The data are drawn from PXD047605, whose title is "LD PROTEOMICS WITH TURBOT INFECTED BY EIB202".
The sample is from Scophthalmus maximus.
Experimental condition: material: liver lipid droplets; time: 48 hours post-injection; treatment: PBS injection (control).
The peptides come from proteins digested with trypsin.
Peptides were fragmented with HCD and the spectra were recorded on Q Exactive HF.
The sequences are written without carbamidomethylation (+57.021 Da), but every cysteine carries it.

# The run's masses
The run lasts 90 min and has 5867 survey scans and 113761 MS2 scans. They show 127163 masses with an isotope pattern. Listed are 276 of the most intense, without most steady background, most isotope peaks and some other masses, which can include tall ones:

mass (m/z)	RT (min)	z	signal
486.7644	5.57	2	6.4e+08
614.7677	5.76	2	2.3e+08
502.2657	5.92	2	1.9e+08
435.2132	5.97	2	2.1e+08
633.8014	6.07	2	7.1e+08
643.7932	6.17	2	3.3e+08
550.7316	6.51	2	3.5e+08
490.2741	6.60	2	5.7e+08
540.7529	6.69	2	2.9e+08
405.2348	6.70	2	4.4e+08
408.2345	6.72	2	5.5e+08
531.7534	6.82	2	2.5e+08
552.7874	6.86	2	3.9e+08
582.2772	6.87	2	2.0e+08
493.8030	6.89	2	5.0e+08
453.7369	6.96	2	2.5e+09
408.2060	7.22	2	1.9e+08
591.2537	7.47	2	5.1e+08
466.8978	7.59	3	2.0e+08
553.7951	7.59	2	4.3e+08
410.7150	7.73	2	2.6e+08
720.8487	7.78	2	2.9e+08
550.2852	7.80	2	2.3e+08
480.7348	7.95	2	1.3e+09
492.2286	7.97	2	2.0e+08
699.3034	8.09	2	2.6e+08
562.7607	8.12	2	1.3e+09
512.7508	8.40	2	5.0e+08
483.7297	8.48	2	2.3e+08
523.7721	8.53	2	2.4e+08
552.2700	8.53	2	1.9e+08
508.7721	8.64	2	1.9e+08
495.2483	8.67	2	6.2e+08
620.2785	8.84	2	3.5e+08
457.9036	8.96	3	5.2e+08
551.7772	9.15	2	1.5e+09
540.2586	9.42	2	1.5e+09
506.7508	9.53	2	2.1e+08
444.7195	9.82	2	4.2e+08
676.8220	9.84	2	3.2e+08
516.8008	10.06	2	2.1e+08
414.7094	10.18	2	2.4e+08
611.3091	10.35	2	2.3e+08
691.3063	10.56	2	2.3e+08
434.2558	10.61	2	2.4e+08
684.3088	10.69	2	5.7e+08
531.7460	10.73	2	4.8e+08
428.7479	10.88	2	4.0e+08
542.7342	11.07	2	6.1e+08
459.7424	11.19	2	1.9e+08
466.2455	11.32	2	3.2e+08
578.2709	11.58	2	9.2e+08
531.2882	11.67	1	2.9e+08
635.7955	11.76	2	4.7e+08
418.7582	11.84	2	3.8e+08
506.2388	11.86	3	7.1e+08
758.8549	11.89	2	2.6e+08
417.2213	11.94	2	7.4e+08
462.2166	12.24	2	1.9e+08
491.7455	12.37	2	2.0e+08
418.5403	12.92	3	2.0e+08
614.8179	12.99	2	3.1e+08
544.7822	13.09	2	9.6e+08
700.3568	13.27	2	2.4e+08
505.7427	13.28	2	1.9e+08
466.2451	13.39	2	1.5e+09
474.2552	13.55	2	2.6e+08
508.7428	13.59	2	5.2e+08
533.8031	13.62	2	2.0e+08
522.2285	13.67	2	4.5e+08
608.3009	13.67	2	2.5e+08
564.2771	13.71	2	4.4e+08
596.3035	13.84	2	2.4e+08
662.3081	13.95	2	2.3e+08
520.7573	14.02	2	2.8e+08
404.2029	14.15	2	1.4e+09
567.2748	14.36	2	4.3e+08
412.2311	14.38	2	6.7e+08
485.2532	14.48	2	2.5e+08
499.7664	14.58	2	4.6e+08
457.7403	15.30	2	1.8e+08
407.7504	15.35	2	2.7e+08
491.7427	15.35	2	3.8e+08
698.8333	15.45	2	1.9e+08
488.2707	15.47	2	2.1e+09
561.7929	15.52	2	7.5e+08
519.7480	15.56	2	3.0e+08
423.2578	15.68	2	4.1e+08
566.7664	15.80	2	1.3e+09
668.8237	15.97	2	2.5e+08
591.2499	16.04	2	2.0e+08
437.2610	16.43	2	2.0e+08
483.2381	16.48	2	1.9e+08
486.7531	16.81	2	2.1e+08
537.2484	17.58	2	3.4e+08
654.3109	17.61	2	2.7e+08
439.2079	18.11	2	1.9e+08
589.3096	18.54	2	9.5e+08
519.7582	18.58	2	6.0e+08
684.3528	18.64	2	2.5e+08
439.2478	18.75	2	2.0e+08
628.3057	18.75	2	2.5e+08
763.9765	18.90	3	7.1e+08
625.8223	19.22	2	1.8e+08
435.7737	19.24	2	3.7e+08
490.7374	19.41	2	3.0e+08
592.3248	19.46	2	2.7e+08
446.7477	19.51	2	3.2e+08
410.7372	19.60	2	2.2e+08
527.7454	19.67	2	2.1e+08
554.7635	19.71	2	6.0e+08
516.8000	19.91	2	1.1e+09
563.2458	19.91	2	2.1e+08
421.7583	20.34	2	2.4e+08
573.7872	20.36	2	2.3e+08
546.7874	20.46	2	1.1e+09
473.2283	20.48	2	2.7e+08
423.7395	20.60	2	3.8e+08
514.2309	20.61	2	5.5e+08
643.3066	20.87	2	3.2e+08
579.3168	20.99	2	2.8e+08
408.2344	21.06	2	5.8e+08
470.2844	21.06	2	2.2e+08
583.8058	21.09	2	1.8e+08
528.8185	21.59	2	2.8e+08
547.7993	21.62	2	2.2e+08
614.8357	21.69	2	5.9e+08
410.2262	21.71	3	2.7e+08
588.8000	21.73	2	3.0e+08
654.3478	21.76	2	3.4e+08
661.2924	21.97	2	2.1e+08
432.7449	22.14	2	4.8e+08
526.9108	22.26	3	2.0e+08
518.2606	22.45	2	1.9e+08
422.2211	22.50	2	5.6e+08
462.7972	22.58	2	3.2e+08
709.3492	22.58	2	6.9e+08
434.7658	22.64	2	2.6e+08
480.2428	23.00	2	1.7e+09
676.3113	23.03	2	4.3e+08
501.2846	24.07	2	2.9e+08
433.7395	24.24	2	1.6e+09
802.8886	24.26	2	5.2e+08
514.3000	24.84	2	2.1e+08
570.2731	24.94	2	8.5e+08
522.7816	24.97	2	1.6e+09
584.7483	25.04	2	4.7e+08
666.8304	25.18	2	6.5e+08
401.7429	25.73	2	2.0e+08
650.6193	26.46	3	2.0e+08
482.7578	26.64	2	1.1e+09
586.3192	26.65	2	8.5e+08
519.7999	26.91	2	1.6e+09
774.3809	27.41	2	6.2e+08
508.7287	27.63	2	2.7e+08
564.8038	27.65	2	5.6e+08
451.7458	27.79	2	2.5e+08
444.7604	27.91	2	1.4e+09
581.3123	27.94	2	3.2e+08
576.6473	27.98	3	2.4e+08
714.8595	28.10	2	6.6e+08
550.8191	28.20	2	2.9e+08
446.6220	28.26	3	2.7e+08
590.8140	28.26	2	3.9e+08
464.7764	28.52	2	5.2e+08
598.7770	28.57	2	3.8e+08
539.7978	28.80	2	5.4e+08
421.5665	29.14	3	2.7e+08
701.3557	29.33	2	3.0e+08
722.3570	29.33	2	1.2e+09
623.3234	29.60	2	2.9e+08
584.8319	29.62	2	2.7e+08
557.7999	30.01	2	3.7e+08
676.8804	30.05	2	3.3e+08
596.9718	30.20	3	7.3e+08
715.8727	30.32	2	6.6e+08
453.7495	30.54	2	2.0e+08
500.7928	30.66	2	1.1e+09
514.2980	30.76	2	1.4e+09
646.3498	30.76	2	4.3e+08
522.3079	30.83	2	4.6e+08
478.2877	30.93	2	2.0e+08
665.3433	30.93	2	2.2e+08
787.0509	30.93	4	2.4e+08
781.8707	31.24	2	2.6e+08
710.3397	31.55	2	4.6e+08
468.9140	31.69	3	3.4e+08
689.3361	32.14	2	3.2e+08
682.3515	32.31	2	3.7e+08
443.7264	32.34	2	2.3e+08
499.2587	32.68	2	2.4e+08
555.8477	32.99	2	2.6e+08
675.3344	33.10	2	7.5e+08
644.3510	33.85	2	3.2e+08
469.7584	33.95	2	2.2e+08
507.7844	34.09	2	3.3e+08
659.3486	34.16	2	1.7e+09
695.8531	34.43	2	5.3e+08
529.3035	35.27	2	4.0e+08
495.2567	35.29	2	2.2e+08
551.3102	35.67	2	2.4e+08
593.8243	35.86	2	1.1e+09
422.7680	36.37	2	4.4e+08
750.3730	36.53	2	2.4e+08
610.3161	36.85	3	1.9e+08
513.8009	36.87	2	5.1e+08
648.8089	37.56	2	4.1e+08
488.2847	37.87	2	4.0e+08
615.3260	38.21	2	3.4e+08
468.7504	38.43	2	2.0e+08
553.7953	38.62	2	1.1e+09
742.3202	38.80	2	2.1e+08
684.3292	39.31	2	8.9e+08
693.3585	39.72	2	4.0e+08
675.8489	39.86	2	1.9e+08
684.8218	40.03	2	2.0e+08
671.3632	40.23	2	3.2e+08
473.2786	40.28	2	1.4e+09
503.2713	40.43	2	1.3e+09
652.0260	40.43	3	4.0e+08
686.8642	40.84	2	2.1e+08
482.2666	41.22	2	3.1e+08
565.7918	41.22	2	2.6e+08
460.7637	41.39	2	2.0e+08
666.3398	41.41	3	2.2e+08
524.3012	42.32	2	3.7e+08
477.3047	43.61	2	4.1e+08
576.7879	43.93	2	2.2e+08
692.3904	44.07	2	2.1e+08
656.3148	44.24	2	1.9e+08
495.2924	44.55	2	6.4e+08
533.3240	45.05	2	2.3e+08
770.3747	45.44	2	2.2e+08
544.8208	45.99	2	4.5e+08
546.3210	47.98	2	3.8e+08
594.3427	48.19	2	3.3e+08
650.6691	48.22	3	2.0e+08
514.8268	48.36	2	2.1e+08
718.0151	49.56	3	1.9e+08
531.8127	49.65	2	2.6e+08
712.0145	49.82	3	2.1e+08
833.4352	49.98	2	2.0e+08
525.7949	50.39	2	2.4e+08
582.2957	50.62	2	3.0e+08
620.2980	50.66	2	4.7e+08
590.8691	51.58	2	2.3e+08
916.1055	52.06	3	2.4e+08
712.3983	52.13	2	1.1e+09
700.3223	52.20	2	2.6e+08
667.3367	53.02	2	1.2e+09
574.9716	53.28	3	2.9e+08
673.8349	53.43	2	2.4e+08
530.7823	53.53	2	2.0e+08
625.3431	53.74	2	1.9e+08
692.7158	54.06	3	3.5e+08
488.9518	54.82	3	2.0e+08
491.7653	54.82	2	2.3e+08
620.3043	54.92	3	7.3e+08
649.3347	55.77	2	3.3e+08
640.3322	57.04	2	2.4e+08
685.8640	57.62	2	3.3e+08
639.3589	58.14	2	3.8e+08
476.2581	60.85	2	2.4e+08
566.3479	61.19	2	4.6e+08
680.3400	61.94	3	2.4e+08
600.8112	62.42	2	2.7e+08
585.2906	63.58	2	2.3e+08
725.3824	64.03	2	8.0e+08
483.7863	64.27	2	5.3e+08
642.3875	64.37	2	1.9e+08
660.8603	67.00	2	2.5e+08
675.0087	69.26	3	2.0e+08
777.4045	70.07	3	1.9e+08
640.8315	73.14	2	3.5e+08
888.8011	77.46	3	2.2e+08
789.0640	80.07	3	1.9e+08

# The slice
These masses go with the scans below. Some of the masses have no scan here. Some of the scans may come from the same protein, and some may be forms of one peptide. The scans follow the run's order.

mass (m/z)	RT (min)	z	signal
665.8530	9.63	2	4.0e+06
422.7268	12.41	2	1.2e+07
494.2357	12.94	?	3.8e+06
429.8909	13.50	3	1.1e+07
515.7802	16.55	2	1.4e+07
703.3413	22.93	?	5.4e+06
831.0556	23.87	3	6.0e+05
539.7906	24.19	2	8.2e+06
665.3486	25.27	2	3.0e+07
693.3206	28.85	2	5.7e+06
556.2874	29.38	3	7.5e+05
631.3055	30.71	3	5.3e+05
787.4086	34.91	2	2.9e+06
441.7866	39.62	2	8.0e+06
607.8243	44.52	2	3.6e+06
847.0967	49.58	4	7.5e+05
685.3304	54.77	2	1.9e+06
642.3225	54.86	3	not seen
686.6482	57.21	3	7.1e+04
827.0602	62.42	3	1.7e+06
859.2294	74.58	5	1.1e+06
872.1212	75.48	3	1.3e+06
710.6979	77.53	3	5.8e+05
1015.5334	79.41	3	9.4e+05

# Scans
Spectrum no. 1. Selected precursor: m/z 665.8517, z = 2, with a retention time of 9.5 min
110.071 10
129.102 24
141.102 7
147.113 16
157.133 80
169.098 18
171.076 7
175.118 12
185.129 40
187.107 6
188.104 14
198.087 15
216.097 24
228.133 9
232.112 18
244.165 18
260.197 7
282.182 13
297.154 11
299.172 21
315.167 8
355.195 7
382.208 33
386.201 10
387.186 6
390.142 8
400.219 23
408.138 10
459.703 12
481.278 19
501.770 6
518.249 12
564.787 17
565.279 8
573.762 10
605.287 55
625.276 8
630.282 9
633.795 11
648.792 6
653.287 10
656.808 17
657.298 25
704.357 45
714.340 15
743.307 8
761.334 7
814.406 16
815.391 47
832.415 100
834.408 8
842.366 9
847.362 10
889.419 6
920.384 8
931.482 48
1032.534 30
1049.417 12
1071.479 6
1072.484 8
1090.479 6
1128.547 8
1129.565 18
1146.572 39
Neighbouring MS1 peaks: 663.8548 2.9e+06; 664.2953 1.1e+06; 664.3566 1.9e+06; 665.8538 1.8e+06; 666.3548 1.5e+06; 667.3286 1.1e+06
Peak annotations:
147.113: y1
518.249: y4
605.287: y5
704.357: y6
832.415: y7
931.482: y8
1032.534: y9
1146.572: y10
185.129: b2
299.172: b3
400.219: b4
129.102: y1-18
386.201: y3-18
387.186: y3-17
814.406: y7-18
815.391: y7-17
564.787: y10-18^2+
565.279: y10-17^2+
382.208: b4-18
481.278: b5-18
157.133: a2
169.098: int. VS-18
187.107: int. VS
188.104: int. NT-28
198.087: int. NT-18
216.097: int. NT
228.133: int. IN
297.154: int. NTV-18
315.167: int. NTV
Peptide call: AINTVQVSNQEK
Confidence: 99%

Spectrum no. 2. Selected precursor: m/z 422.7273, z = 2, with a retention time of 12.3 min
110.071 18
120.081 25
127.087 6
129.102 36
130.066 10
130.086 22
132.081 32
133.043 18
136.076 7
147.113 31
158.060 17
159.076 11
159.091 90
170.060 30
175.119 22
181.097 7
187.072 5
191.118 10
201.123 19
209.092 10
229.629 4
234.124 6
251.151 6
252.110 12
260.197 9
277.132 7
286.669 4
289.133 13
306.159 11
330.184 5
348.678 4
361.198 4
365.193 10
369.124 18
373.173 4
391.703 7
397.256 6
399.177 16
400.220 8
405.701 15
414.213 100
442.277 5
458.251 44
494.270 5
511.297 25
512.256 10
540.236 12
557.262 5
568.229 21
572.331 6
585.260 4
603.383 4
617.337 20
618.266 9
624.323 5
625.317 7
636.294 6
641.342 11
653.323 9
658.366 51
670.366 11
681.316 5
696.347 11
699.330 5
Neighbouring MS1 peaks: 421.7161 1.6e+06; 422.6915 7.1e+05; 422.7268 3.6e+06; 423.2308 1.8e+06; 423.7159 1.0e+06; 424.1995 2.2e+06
Peak annotations: nothing assigned
Peptide call: no peptide assigned

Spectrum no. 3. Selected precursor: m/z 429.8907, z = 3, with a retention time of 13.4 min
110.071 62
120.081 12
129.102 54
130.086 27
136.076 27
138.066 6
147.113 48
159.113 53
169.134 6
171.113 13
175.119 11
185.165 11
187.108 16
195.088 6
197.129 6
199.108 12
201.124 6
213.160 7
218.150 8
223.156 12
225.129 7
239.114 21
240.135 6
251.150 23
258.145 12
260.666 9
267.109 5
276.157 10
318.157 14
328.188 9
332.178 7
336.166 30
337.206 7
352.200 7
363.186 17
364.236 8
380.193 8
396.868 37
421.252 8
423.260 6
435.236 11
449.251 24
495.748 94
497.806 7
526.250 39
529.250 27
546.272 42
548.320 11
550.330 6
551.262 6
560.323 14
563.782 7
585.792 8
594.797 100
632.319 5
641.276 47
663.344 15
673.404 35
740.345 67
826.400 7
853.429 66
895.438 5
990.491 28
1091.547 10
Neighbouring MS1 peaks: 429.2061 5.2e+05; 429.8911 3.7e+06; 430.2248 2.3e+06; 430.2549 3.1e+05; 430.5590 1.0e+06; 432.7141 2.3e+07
Peak annotations:
147.113: y1
276.157: y2
363.186: y3
526.250: y4
641.276: y5
740.345: y6
853.429: y7
990.491: y8
495.748: y8^2+
1091.547: y9
546.272: y9^2+
594.797: y10^2+
396.868: y10^3+
197.129: b2
435.236: b4
548.320: b5
129.102: y1-18
130.086: y1-17
258.145: y2-18
585.792: y10-18^2+
169.134: a2
171.113: int. PT-28
185.165: int. IV-28
199.108: int. PT
213.160: int. IV
223.156: int. HI-28
239.114: int. TH
251.150: int. HI
318.157: int. PTH-18
328.188: int. IVD
336.166: int. PTH
352.200: int. THI
449.251: int. PTHI
663.344: int. PTHIVD
110.071: imm(H)
136.076: imm(Y)
Peptide call: VPTHIVDYSEK
Confidence: 99%

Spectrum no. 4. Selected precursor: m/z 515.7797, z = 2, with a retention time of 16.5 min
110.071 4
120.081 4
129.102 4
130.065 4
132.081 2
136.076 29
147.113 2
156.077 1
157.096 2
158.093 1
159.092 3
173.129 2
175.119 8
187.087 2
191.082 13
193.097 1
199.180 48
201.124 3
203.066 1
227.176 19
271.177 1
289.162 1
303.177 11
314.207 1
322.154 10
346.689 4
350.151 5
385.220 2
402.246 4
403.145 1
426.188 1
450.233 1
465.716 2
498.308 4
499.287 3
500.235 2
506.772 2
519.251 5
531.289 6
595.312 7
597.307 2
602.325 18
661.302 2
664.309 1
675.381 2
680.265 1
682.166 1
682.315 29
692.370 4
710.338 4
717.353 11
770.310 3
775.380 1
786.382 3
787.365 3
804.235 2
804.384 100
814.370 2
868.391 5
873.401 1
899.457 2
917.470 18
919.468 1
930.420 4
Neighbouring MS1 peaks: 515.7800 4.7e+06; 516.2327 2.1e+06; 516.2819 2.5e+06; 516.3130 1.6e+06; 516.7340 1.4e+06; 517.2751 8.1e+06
Peak annotations:
175.119: y1
289.162: y2
402.246: y3
531.289: y4
602.325: y5
717.353: y6
804.384: y7
917.470: y8
227.176: b2
314.207: b3
158.093: y1-17
385.220: y3-17
786.382: y7-18
787.365: y7-17
899.457: y8-18
450.233: y8-18^2+
199.180: a2
506.772: parent-18^2+
173.129: int. LS-28
201.124: int. LS
203.066: int. SD
403.145: int. SDAE
Peptide call: ILSDAELNR
Confidence: 99%

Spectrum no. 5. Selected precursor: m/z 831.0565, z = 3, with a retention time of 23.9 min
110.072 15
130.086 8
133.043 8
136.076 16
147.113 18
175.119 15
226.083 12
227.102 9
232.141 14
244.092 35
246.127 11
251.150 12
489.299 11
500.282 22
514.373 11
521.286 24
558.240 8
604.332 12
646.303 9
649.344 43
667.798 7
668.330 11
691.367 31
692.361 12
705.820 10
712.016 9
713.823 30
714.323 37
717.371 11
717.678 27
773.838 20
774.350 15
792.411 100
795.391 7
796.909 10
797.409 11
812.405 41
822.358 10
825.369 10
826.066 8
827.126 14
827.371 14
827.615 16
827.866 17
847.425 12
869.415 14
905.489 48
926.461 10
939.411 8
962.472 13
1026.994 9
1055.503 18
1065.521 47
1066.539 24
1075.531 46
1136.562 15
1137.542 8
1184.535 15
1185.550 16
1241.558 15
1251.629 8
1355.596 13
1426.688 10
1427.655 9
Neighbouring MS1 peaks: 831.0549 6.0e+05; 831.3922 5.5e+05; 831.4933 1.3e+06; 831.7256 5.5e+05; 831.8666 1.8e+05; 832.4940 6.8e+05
Peak annotations: nothing assigned
Peptide call: no confident match

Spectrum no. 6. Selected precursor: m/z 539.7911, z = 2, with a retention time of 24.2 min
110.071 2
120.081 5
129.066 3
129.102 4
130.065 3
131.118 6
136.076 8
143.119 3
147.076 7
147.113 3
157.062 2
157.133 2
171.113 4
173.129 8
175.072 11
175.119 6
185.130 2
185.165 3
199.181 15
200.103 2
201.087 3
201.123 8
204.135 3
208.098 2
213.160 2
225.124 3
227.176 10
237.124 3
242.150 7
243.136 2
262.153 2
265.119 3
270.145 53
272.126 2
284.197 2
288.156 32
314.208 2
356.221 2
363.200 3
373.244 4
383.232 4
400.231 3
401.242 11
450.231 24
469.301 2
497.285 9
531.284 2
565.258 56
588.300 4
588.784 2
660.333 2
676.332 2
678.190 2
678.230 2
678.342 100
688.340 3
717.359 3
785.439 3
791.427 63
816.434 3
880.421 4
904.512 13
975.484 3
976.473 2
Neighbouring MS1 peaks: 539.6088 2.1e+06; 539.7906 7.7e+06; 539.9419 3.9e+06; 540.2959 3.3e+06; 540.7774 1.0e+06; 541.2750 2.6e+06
Peak annotations:
175.119: y1
262.153: y2
363.200: y3
450.231: y4
565.258: y5
678.342: y6
791.427: y7
904.512: y8
175.072: b2
288.156: b3
401.242: b4
660.333: y6-18
157.062: b2-18
270.145: b3-18
383.232: b4-18
147.076: a2
373.244: a4
531.284: parent-17^2+
173.129: int. SL-28
199.181: int. LL-28
201.123: int. SL
227.176: int. LL
314.208: int. SLL
Peptide call: SSLLLDSTSR
Confidence: 99%

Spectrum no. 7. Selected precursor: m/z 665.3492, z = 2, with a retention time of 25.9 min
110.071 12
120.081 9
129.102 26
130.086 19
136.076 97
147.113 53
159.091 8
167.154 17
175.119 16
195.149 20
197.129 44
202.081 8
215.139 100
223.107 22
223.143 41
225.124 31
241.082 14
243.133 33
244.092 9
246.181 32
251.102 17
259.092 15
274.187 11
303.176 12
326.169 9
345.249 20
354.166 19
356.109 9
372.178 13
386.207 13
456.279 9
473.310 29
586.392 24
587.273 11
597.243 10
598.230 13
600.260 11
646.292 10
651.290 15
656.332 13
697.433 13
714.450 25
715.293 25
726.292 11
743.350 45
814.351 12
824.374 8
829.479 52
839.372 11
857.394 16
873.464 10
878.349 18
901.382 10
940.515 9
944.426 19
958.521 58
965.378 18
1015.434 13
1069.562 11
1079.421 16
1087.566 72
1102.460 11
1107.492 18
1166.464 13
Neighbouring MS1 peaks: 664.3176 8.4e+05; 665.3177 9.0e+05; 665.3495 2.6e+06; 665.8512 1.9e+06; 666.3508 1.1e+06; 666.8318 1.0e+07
Peak annotations:
147.113: y1
246.181: y2
345.249: y3
473.310: y4
586.392: y5
714.450: y6
829.479: y7
958.521: y8
1087.566: y9
243.133: b2
372.178: b3
857.394: b7
129.102: y1-18
130.086: y1-17
456.279: y4-17
940.515: y8-18
1069.562: y9-18
225.124: b2-18
354.166: b3-18
598.230: b5-18
726.292: b6-18
839.372: b7-18
215.139: a2
241.082: int. EE-18
244.092: int. DQ
259.092: int. EE
Peptide call: ELEEDQIQVVK
Confidence: 99%
Looks chimeric with: YSNSYDMFM[Oxidation]R, charge 2, m/z 665.27; its peaks: y1 175.119, b2 251.102, y4 600.260, y5 715.293, y6 878.349, y9 1166.464

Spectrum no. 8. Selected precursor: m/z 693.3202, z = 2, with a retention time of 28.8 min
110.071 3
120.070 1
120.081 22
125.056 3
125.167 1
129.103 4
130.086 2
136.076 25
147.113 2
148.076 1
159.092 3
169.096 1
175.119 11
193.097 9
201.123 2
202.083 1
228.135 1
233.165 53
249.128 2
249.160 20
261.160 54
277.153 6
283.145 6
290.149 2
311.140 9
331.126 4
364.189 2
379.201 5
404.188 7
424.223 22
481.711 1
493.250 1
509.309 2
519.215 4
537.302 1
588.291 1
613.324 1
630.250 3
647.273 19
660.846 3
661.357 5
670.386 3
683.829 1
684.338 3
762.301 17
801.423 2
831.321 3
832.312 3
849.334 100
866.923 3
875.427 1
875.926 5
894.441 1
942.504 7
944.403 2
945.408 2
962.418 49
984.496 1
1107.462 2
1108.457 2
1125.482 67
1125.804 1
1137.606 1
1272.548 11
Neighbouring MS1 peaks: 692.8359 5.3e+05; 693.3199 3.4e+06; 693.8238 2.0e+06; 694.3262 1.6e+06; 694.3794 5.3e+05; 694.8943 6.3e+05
Peak annotations:
175.119: y1
290.149: y2
404.188: y3
519.215: y4
647.273: y5
762.301: y6
849.334: y7
962.418: y8
481.711: y8^2+
1125.482: y9
1272.548: y10
261.160: b2
424.223: b3
537.302: b4
630.250: y5-17
831.321: y7-18
832.312: y7-17
944.403: y8-18
1107.462: y9-18
1108.457: y9-17
233.165: a2
509.309: a4
201.123: int. IS
249.160: int. YI-28
277.153: int. YI
283.145: int. FY-28
311.140: int. FY
331.126: int. SDQ
364.189: int. YIS
120.081: imm(F)
136.076: imm(Y)
945.408: y8-18 13C
Peptide call: IFYISDQDNDR
Confidence: 99%

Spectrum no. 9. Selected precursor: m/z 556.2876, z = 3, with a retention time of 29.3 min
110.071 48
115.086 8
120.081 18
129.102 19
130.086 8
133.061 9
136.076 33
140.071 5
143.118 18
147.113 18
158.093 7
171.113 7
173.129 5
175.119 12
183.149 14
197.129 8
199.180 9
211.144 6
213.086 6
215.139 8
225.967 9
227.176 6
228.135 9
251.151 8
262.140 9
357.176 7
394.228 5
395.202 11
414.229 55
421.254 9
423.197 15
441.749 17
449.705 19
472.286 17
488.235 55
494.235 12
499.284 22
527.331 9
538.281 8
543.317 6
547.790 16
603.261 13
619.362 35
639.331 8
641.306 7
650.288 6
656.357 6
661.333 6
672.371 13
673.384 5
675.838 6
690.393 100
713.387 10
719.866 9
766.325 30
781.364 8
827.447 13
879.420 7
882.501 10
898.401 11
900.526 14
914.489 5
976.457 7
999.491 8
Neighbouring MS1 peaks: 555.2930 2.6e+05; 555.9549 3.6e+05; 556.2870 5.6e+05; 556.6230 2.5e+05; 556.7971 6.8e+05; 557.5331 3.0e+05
Peak annotations:
147.113: y1
262.140: y2
488.235: y4
603.261: y5
766.325: y6
879.420: y7
976.457: y8
171.113: b2
421.254: b4
619.362: b6
690.393: b7
394.228: b8^2+
900.526: b9
129.102: y1-18
130.086: y1-17
143.118: a2
183.149: int. PL-28
211.144: int. PL
213.086: int. DP
251.151: int. LH
110.071: imm(H)
136.076: imm(Y)
Peptide call: AVLHPTAPLYDPEDK with an M+1 precursor
Confidence: 99%

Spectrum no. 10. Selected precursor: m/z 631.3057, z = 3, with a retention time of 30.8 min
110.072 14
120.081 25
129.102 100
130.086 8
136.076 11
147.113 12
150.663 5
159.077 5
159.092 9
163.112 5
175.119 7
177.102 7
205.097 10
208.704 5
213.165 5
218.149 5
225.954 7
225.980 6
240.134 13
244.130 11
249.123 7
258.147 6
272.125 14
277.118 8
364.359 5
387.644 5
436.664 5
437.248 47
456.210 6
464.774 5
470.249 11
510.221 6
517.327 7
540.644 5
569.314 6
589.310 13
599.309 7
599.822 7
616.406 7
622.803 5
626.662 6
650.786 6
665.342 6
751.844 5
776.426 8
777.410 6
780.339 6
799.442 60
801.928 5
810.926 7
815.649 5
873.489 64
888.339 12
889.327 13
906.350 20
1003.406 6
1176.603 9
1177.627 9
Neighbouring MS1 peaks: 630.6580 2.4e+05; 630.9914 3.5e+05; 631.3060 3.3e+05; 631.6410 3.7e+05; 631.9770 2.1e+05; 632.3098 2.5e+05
Peak annotations:
147.113: y1
517.327: y5
616.406: y6
776.426: y7
873.489: y8
437.248: y8^2+
906.350: b7
510.221: b8^2+
129.102: y1-18
130.086: y1-17
387.644: b6-18^2+
888.339: b7-18
889.327: b7-17
240.134: int. VAS-18
258.147: int. VAS
569.314: int. PCVLV
110.072: imm(H)
136.076: imm(Y)
Peptide call: QHYM[Oxidation]ESNIPCVLVASK
Confidence: 90%

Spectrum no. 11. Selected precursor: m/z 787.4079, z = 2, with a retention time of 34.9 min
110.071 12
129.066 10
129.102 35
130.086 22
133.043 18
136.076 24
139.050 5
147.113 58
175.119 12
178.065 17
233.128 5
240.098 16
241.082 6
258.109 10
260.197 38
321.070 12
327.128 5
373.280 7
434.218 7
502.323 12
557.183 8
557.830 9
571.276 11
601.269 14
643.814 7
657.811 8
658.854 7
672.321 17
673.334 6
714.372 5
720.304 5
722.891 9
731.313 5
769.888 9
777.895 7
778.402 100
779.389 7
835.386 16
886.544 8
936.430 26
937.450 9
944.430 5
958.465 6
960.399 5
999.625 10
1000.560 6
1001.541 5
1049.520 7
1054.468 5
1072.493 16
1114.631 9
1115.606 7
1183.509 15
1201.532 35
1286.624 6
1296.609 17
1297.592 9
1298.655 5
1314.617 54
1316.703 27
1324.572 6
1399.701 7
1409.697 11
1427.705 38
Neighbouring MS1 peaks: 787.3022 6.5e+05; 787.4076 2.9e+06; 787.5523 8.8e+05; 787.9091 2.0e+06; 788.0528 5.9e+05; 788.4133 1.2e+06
Peak annotations:
147.113: y1
260.197: y2
373.280: y3
502.323: y4
886.544: y7
999.625: y8
1114.631: y9
557.830: y9^2+
1316.703: y11
658.854: y11^2+
722.891: y12^2+
258.109: b2
1072.493: b9
1201.532: b10
601.269: b10^2+
1314.617: b11
657.811: b11^2+
1427.705: b12
129.102: y1-18
130.086: y1-17
714.372: y12-17^2+
240.098: b2-18
241.082: b2-17
327.128: b3-18
557.183: b5-18
1054.468: b9-18
1183.509: b10-18
1296.609: b11-18
1297.592: b11-17
1409.697: b12-18
1286.624: a11
1399.701: a12
778.402: parent-18^2+
Peptide call: EQSDDILRDEIIK
Confidence: 99%
Looks chimeric with: CCLDGYHCCPYGYDCDLTYTHCVR, charge 4, m/z 787.05; its peaks: y1 175.119, b2 321.070, y3 434.218, y4 571.276, y5 672.321, y6 835.386, y7 936.430, y8 1049.520, y10 1324.572

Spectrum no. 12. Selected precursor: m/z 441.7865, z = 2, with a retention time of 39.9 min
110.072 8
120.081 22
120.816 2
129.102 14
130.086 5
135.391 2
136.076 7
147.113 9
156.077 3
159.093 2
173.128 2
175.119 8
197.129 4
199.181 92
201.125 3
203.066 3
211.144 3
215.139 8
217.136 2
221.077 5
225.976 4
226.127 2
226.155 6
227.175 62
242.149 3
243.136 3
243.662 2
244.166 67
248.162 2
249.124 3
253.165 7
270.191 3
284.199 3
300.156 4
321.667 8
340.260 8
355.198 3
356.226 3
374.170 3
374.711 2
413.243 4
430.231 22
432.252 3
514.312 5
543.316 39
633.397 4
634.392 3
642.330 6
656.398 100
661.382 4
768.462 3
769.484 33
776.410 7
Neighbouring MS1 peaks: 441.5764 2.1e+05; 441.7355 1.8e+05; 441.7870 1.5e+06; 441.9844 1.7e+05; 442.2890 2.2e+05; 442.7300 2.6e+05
Peak annotations:
147.113: y1
244.166: y2
430.231: y4
543.316: y5
656.398: y6
769.484: y7
227.175: b2
340.260: b3
129.102: y1-18
130.086: y1-17
226.155: y2-18
355.198: y3-18
199.181: a2
284.199: int. LLG
300.156: int. LGE
413.243: int. LLGE
Peptide call: ILLLGEPK
Confidence: 99%

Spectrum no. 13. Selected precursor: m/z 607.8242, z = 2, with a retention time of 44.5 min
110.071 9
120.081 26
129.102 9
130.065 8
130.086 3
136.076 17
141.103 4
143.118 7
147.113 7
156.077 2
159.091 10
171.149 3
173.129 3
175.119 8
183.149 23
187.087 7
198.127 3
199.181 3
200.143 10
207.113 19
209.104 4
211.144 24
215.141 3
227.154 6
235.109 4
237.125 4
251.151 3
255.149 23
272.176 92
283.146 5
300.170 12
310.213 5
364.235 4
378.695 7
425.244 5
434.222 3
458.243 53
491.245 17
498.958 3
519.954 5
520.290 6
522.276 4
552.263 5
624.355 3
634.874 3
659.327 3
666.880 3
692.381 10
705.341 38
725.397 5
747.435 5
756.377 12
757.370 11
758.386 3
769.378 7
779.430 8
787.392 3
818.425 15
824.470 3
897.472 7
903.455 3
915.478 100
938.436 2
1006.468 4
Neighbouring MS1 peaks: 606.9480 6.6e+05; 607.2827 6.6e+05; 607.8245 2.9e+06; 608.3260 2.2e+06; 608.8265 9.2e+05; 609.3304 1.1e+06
Peak annotations:
147.113: y1
434.222: y4
491.245: y5
705.341: y7
818.425: y8
915.478: y9
458.243: y9^2+
300.170: b2
129.102: y1-18
130.086: y1-17
897.472: y9-18
272.176: a2
183.149: int. IP-28
211.144: int. IP
310.213: int. PLV
159.091: imm(W)
Peptide call: WIPLVN[Deamidated]GSAEK
Confidence: 98%

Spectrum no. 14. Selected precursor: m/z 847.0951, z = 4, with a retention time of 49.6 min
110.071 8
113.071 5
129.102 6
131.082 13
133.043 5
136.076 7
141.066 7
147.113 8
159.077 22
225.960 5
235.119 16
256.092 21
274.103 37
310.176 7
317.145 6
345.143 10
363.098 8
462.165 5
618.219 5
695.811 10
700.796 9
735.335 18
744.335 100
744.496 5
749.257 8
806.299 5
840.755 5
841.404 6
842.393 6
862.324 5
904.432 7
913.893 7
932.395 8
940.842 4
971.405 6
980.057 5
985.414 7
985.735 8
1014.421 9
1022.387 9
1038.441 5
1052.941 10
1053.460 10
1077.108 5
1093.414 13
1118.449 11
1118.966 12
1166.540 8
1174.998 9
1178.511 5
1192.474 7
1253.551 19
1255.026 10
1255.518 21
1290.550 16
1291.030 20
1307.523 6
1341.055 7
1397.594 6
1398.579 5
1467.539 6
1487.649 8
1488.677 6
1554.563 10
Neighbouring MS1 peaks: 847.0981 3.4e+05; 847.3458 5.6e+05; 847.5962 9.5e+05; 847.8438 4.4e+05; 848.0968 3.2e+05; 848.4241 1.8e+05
Peak annotations:
147.113: y1
310.176: y2
904.432: y7
1166.540: y9
1253.551: y10
695.811: y11^2+
1487.649: y12
744.335: y12^2+
913.893: y15^2+
971.405: y16^2+
1052.941: y17^2+
1118.449: y18^2+
1174.998: y19^2+
1255.026: y20^2+
1290.550: y21^2+
1397.594: y23^2+
985.414: y24^3+
1014.421: y25^3+
159.077: b2
274.103: b3
345.143: b4
806.299: b8
129.102: y1-18
735.335: y12-18^2+
141.066: b2-18
256.092: b3-18
940.842: b17-18^2+
131.082: a2
317.145: a4
235.119: int. PH
363.098: int. SCD
462.165: int. SCDV
110.071: imm(H)
133.043: imm(C(cam))
136.076: imm(Y)
1255.518: y20^2+ 13C
Peptide call: ASDASCDVACLMYDHSDPHSFDYCASIYK
Confidence: 99%

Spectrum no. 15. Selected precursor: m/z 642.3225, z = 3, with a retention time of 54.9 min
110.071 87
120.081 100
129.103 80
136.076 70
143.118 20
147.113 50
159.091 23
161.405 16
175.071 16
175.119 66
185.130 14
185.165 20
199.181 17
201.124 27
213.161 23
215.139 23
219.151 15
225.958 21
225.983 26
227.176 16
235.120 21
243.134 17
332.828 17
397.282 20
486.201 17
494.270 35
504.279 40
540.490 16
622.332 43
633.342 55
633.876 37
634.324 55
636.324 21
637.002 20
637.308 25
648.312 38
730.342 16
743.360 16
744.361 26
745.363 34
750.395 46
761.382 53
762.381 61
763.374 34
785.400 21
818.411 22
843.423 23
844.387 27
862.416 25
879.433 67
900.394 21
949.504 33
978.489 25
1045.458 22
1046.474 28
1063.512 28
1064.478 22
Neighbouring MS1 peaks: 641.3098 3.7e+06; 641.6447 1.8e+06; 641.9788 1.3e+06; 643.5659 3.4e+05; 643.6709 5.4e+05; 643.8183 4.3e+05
Peak annotations: nothing assigned
Peptide call: no confident match

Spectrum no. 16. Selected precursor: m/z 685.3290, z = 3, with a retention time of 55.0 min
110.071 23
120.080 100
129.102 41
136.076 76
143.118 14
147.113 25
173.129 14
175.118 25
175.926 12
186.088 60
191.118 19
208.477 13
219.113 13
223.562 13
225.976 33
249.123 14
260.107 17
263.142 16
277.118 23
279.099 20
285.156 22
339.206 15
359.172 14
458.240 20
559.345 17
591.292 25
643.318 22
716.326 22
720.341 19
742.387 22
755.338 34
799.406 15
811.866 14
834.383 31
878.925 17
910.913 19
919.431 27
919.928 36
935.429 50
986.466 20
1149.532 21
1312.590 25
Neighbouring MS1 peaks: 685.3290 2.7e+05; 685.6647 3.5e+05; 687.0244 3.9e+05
Peak annotations:
147.113: y1
591.292: y5
720.341: y6
834.383: y7
935.429: y8
1149.532: y10
1312.590: y11
186.088: b2
285.156: b3
643.318: b6
742.387: b7
129.102: y1-18
359.172: int. VVC
458.240: int. VVCV
136.076: imm(Y)
Peptide call: ANVVCVVYDVTNEDTIDK
Confidence: 99%

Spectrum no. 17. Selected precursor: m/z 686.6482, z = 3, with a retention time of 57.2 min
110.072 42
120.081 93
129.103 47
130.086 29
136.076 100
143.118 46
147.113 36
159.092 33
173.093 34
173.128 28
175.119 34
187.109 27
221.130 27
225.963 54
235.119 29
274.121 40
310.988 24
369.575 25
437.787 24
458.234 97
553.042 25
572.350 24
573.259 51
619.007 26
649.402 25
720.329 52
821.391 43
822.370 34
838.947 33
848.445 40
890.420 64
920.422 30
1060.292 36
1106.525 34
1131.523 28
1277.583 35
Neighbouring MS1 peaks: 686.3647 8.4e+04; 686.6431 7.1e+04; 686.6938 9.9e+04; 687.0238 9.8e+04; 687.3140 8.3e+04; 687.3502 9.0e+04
Peak annotations:
175.119: y1
458.234: y4
573.259: y5
720.329: y6
821.391: y7
1277.583: y11
274.121: b2
1106.525: b9
110.072: imm(H)
120.081: imm(F)
Peptide call: LCLPHCPLDMTFDPEGR
Confidence: 99%

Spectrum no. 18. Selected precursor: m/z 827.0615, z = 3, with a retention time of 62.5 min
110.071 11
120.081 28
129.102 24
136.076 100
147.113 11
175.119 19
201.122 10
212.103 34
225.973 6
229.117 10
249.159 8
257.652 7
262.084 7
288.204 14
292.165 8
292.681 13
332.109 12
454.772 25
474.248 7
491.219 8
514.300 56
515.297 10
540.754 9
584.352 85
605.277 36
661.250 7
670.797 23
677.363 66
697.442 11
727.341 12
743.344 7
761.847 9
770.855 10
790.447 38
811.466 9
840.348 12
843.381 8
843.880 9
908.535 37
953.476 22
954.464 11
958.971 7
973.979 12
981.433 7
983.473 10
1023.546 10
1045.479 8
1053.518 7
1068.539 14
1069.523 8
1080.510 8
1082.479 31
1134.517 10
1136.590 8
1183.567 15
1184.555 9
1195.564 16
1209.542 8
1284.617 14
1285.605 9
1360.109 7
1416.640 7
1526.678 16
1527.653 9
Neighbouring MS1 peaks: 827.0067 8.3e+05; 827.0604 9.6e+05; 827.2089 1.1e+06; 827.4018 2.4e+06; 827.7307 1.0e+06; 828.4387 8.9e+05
Peak annotations:
175.119: y1
288.204: y2
514.300: y4
257.652: y4^2+
677.363: y5
790.447: y6
1068.539: y8
1183.567: y9
1284.617: y10
840.348: b7
1082.479: b9
1195.564: b10
1526.678: b13
332.109: int. TDD
120.081: imm(F)
136.076: imm(Y)
Peptide call: KFGYDDNLELTDDYLYPELR
Confidence: 99%
Looks chimeric with: KQHNTEDQVEMISYSANLGFSHSNIYLDPNLPNVVR, charge 5, m/z 826.80; its peaks: y5 584.352, y6 697.442, y8 908.535, b9 1080.510

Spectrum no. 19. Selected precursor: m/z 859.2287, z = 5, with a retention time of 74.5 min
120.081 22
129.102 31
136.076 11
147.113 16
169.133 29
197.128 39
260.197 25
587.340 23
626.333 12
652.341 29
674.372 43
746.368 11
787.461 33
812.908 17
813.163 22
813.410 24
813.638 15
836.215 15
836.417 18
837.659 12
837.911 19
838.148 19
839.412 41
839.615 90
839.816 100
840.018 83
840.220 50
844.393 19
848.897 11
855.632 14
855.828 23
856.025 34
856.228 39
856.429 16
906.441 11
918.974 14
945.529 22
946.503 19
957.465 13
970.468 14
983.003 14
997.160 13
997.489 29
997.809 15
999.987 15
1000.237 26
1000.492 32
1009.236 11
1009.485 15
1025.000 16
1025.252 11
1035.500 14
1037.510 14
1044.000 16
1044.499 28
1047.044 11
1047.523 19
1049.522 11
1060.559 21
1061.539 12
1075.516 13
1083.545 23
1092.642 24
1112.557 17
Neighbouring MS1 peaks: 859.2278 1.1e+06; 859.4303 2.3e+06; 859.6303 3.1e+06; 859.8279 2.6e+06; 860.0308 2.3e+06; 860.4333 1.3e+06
Peak annotations:
147.113: y1
260.197: y2
587.340: y5
674.372: y6
787.461: y7
945.529: y9
1060.559: y10
652.341: y12^2+
848.897: y15^2+
970.468: y17^2+
1044.000: y18^2+
1083.545: y28^3+
1112.557: y29^3+
839.412: y37^5+
197.128: b2
844.393: b8
957.465: b9
1044.499: b10
918.974: b17^2+
983.003: b18^2+
1047.044: b19^2+
997.160: b26^3+
1035.500: b27^3+
129.102: y1-18
169.133: a2
855.632: parent-18^5+
855.828: parent-17^5+
120.081: imm(F)
136.076: imm(Y)
839.615: y37^5+ 13C
839.816: y37^5+ 13C2
840.018: y37^5+ 13C3
856.025: parent-17^5+ 13C
856.228: parent-17^5+ 13C2
856.429: parent-17^5+ 13C3
997.489: b26^3+ 13C
Peptide call: VPVGCTTELSPLGHQFLQQLFDKYDDDKDSALSPTELK
Confidence: 99%

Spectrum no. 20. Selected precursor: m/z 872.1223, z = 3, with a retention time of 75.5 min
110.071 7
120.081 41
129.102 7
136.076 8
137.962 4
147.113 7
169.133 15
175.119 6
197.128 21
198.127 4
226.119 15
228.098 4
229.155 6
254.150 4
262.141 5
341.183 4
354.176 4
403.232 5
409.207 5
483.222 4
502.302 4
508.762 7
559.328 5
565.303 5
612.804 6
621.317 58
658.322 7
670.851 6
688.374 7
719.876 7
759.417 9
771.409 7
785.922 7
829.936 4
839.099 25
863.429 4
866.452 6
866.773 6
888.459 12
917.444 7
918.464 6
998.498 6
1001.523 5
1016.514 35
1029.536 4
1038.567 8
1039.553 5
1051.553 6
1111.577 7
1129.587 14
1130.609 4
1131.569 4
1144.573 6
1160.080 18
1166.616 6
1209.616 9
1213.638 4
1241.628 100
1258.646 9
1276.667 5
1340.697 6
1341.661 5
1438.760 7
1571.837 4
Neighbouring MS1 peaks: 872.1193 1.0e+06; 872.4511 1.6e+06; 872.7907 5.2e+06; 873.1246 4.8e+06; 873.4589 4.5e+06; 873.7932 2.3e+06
Peak annotations:
147.113: y1
262.141: y2
409.207: y3
1038.567: y8
1166.616: y9
785.922: y13^2+
1051.553: y18^2+
1131.569: y19^2+
1160.080: y20^2+
1209.616: y21^2+
839.099: y22^3+
197.128: b2
129.102: y1-18
169.133: a2
866.452: parent-17^3+
254.150: int. PVG
110.071: imm(H)
120.081: imm(F)
Peptide call: VPVGCTTELSPLGHQFLQQLFDK
Confidence: 90%

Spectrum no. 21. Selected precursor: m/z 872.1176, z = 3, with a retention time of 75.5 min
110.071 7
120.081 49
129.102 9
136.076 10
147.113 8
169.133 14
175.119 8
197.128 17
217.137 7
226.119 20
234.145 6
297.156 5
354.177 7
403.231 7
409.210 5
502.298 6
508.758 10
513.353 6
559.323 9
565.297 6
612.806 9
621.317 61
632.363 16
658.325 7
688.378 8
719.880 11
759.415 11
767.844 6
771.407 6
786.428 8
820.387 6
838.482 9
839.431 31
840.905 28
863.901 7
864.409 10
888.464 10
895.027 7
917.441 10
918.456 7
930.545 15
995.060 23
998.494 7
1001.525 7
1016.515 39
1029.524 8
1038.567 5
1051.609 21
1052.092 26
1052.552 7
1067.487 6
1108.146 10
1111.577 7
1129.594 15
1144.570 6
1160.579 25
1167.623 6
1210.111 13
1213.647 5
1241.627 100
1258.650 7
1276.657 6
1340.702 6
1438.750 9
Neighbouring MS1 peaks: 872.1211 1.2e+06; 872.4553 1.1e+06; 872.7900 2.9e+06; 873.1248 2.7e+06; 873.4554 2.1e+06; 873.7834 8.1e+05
Same precursor as scan 20 and at about the same time. Recurring here: that scan's b2, y1, y3 and y8.
Peak annotations:
147.113: y1
409.210: y3
1038.567: y8
197.128: b2
129.102: y1-18
169.133: a2
110.071: imm(H)
120.081: imm(F)
Peptide call: VPVGCTTELSPLGHQFLQQLFDK
Confidence: 60%

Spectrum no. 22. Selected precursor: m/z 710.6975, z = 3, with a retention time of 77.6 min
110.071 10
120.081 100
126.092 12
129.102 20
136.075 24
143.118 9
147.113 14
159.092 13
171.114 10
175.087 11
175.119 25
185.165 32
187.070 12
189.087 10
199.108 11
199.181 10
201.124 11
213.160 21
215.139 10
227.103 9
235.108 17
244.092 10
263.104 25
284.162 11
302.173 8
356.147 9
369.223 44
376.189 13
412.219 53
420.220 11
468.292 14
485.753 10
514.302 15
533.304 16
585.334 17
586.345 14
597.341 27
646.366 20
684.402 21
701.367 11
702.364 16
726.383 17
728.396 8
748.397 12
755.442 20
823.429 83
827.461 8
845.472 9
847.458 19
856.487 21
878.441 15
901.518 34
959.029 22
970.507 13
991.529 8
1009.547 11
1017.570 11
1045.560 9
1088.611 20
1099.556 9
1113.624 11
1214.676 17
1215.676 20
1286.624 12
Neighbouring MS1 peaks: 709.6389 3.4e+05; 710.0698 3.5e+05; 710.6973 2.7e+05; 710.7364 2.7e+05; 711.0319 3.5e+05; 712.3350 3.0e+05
Peak annotations:
175.119: y1
369.223: y3
468.292: y4
597.341: y5
726.383: y6
823.429: y7
412.219: y7^2+
970.507: y8
485.753: y8^2+
1099.556: y9
189.087: b2
302.173: b3
845.472: b8
284.162: b3-18
728.396: b7-18
827.461: b8-18
356.147: int. PEE
120.081: imm(F)
Peptide call: TSLIMSLVGEEFPEEVPPR
Confidence: 99%

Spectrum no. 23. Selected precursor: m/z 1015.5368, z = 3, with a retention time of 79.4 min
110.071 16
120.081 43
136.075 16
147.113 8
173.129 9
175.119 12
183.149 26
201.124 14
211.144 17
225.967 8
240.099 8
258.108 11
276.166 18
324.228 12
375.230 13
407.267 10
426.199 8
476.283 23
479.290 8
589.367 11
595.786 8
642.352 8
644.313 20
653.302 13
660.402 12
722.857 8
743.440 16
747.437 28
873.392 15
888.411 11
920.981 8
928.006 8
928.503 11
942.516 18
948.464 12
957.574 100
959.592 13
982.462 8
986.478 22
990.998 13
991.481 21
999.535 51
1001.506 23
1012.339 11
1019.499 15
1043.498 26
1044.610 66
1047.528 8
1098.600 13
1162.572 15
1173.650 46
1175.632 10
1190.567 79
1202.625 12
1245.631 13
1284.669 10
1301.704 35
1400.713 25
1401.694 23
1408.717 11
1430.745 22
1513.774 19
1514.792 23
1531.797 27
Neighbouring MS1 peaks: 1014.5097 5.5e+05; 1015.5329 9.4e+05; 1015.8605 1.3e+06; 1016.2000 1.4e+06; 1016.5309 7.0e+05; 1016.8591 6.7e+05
Peak annotations:
175.119: y1
276.166: y2
375.230: y3
476.283: y4
589.367: y5
660.402: y6
747.437: y7
957.574: y9
479.290: y9^2+
1044.610: y10
1173.650: y11
1301.704: y12
1430.745: y13
1531.797: y14
928.006: y17^2+
653.302: b5
873.392: b7
986.478: b8
1043.498: b9
1190.567: b10
595.786: b10^2+
644.313: b11^2+
1400.713: b12
1513.774: b13
1284.669: y12-17
642.352: y12-18^2+
1162.572: a10
173.129: int. IS-28
183.149: int. PI-28
201.124: int. IS
211.144: int. PI
240.099: int. EQ-18
258.108: int. EQ
324.228: int. PIL
110.071: imm(H)
120.081: imm(F)
136.075: imm(Y)
928.503: y17^2+ 13C
Peptide call: CLEHLGYLGFPILTEQESPISAITVTR
Confidence: 90%

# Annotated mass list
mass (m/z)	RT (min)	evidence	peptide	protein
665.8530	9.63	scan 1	AINTVQVSNQEK	RHOT2
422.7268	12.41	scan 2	no label	-
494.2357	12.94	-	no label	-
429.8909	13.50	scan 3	VPTHIVDYSEK	RHOT2
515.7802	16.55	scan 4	ILSDAELNR	RHOT2
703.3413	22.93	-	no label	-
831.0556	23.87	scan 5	no label	-
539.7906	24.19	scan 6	SSLLLDSTSR	RHOT2
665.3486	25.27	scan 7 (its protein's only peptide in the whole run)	ELEEDQIQVVK	atp13a1 (rests on one peptide)
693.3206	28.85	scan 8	IFYISDQDNDR	RHOT2
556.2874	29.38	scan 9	AVLHPTAPLYDPEDK with an M+1 precursor	RHOT2
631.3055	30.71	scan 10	QHYM[Oxidation]ESNIPCVLVASK	RHOT2
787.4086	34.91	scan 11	EQSDDILRDEIIK	RHOT2
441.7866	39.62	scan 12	ILLLGEPK	RHOT2
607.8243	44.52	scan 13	WIPLVN[Deamidated]GSAEK	RHOT2
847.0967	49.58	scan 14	ASDASCDVACLMYDHSDPHSFDYCASIYK	RHOT2
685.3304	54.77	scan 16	ANVVCVVYDVTNEDTIDK	RHOT2
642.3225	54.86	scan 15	no label	-
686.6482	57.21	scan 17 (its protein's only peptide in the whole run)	LCLPHCPLDMTFDPEGR	WDR4 (rests on one peptide)
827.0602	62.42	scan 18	KFGYDDNLELTDDYLYPELR	RHOT2
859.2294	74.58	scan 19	VPVGCTTELSPLGHQFLQQLFDKYDDDKDSALSPTELK	RHOT2
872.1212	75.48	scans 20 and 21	VPVGCTTELSPLGHQFLQQLFDK	RHOT2
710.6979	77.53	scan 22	TSLIMSLVGEEFPEEVPPR	RHOT2
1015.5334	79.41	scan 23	CLEHLGYLGFPILTEQESPISAITVTR	RHOT2

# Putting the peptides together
- Scans 1, 3, 4, 6, 8, 9, 10, 11, 12, 13, 14, 16, 18, 19, 20, 22 and 23: 17 peptides of Mitochondrial Rho GTPase (RHOT2, A0A8D3APA9). These scans cover residues 7-14, 18-36, 51-92, 97-107, 165-179, 192-211, 273-330, 377-403, 457-468, 484-528 and 558-567 of its 621 residues. Scan 21 may belong here too.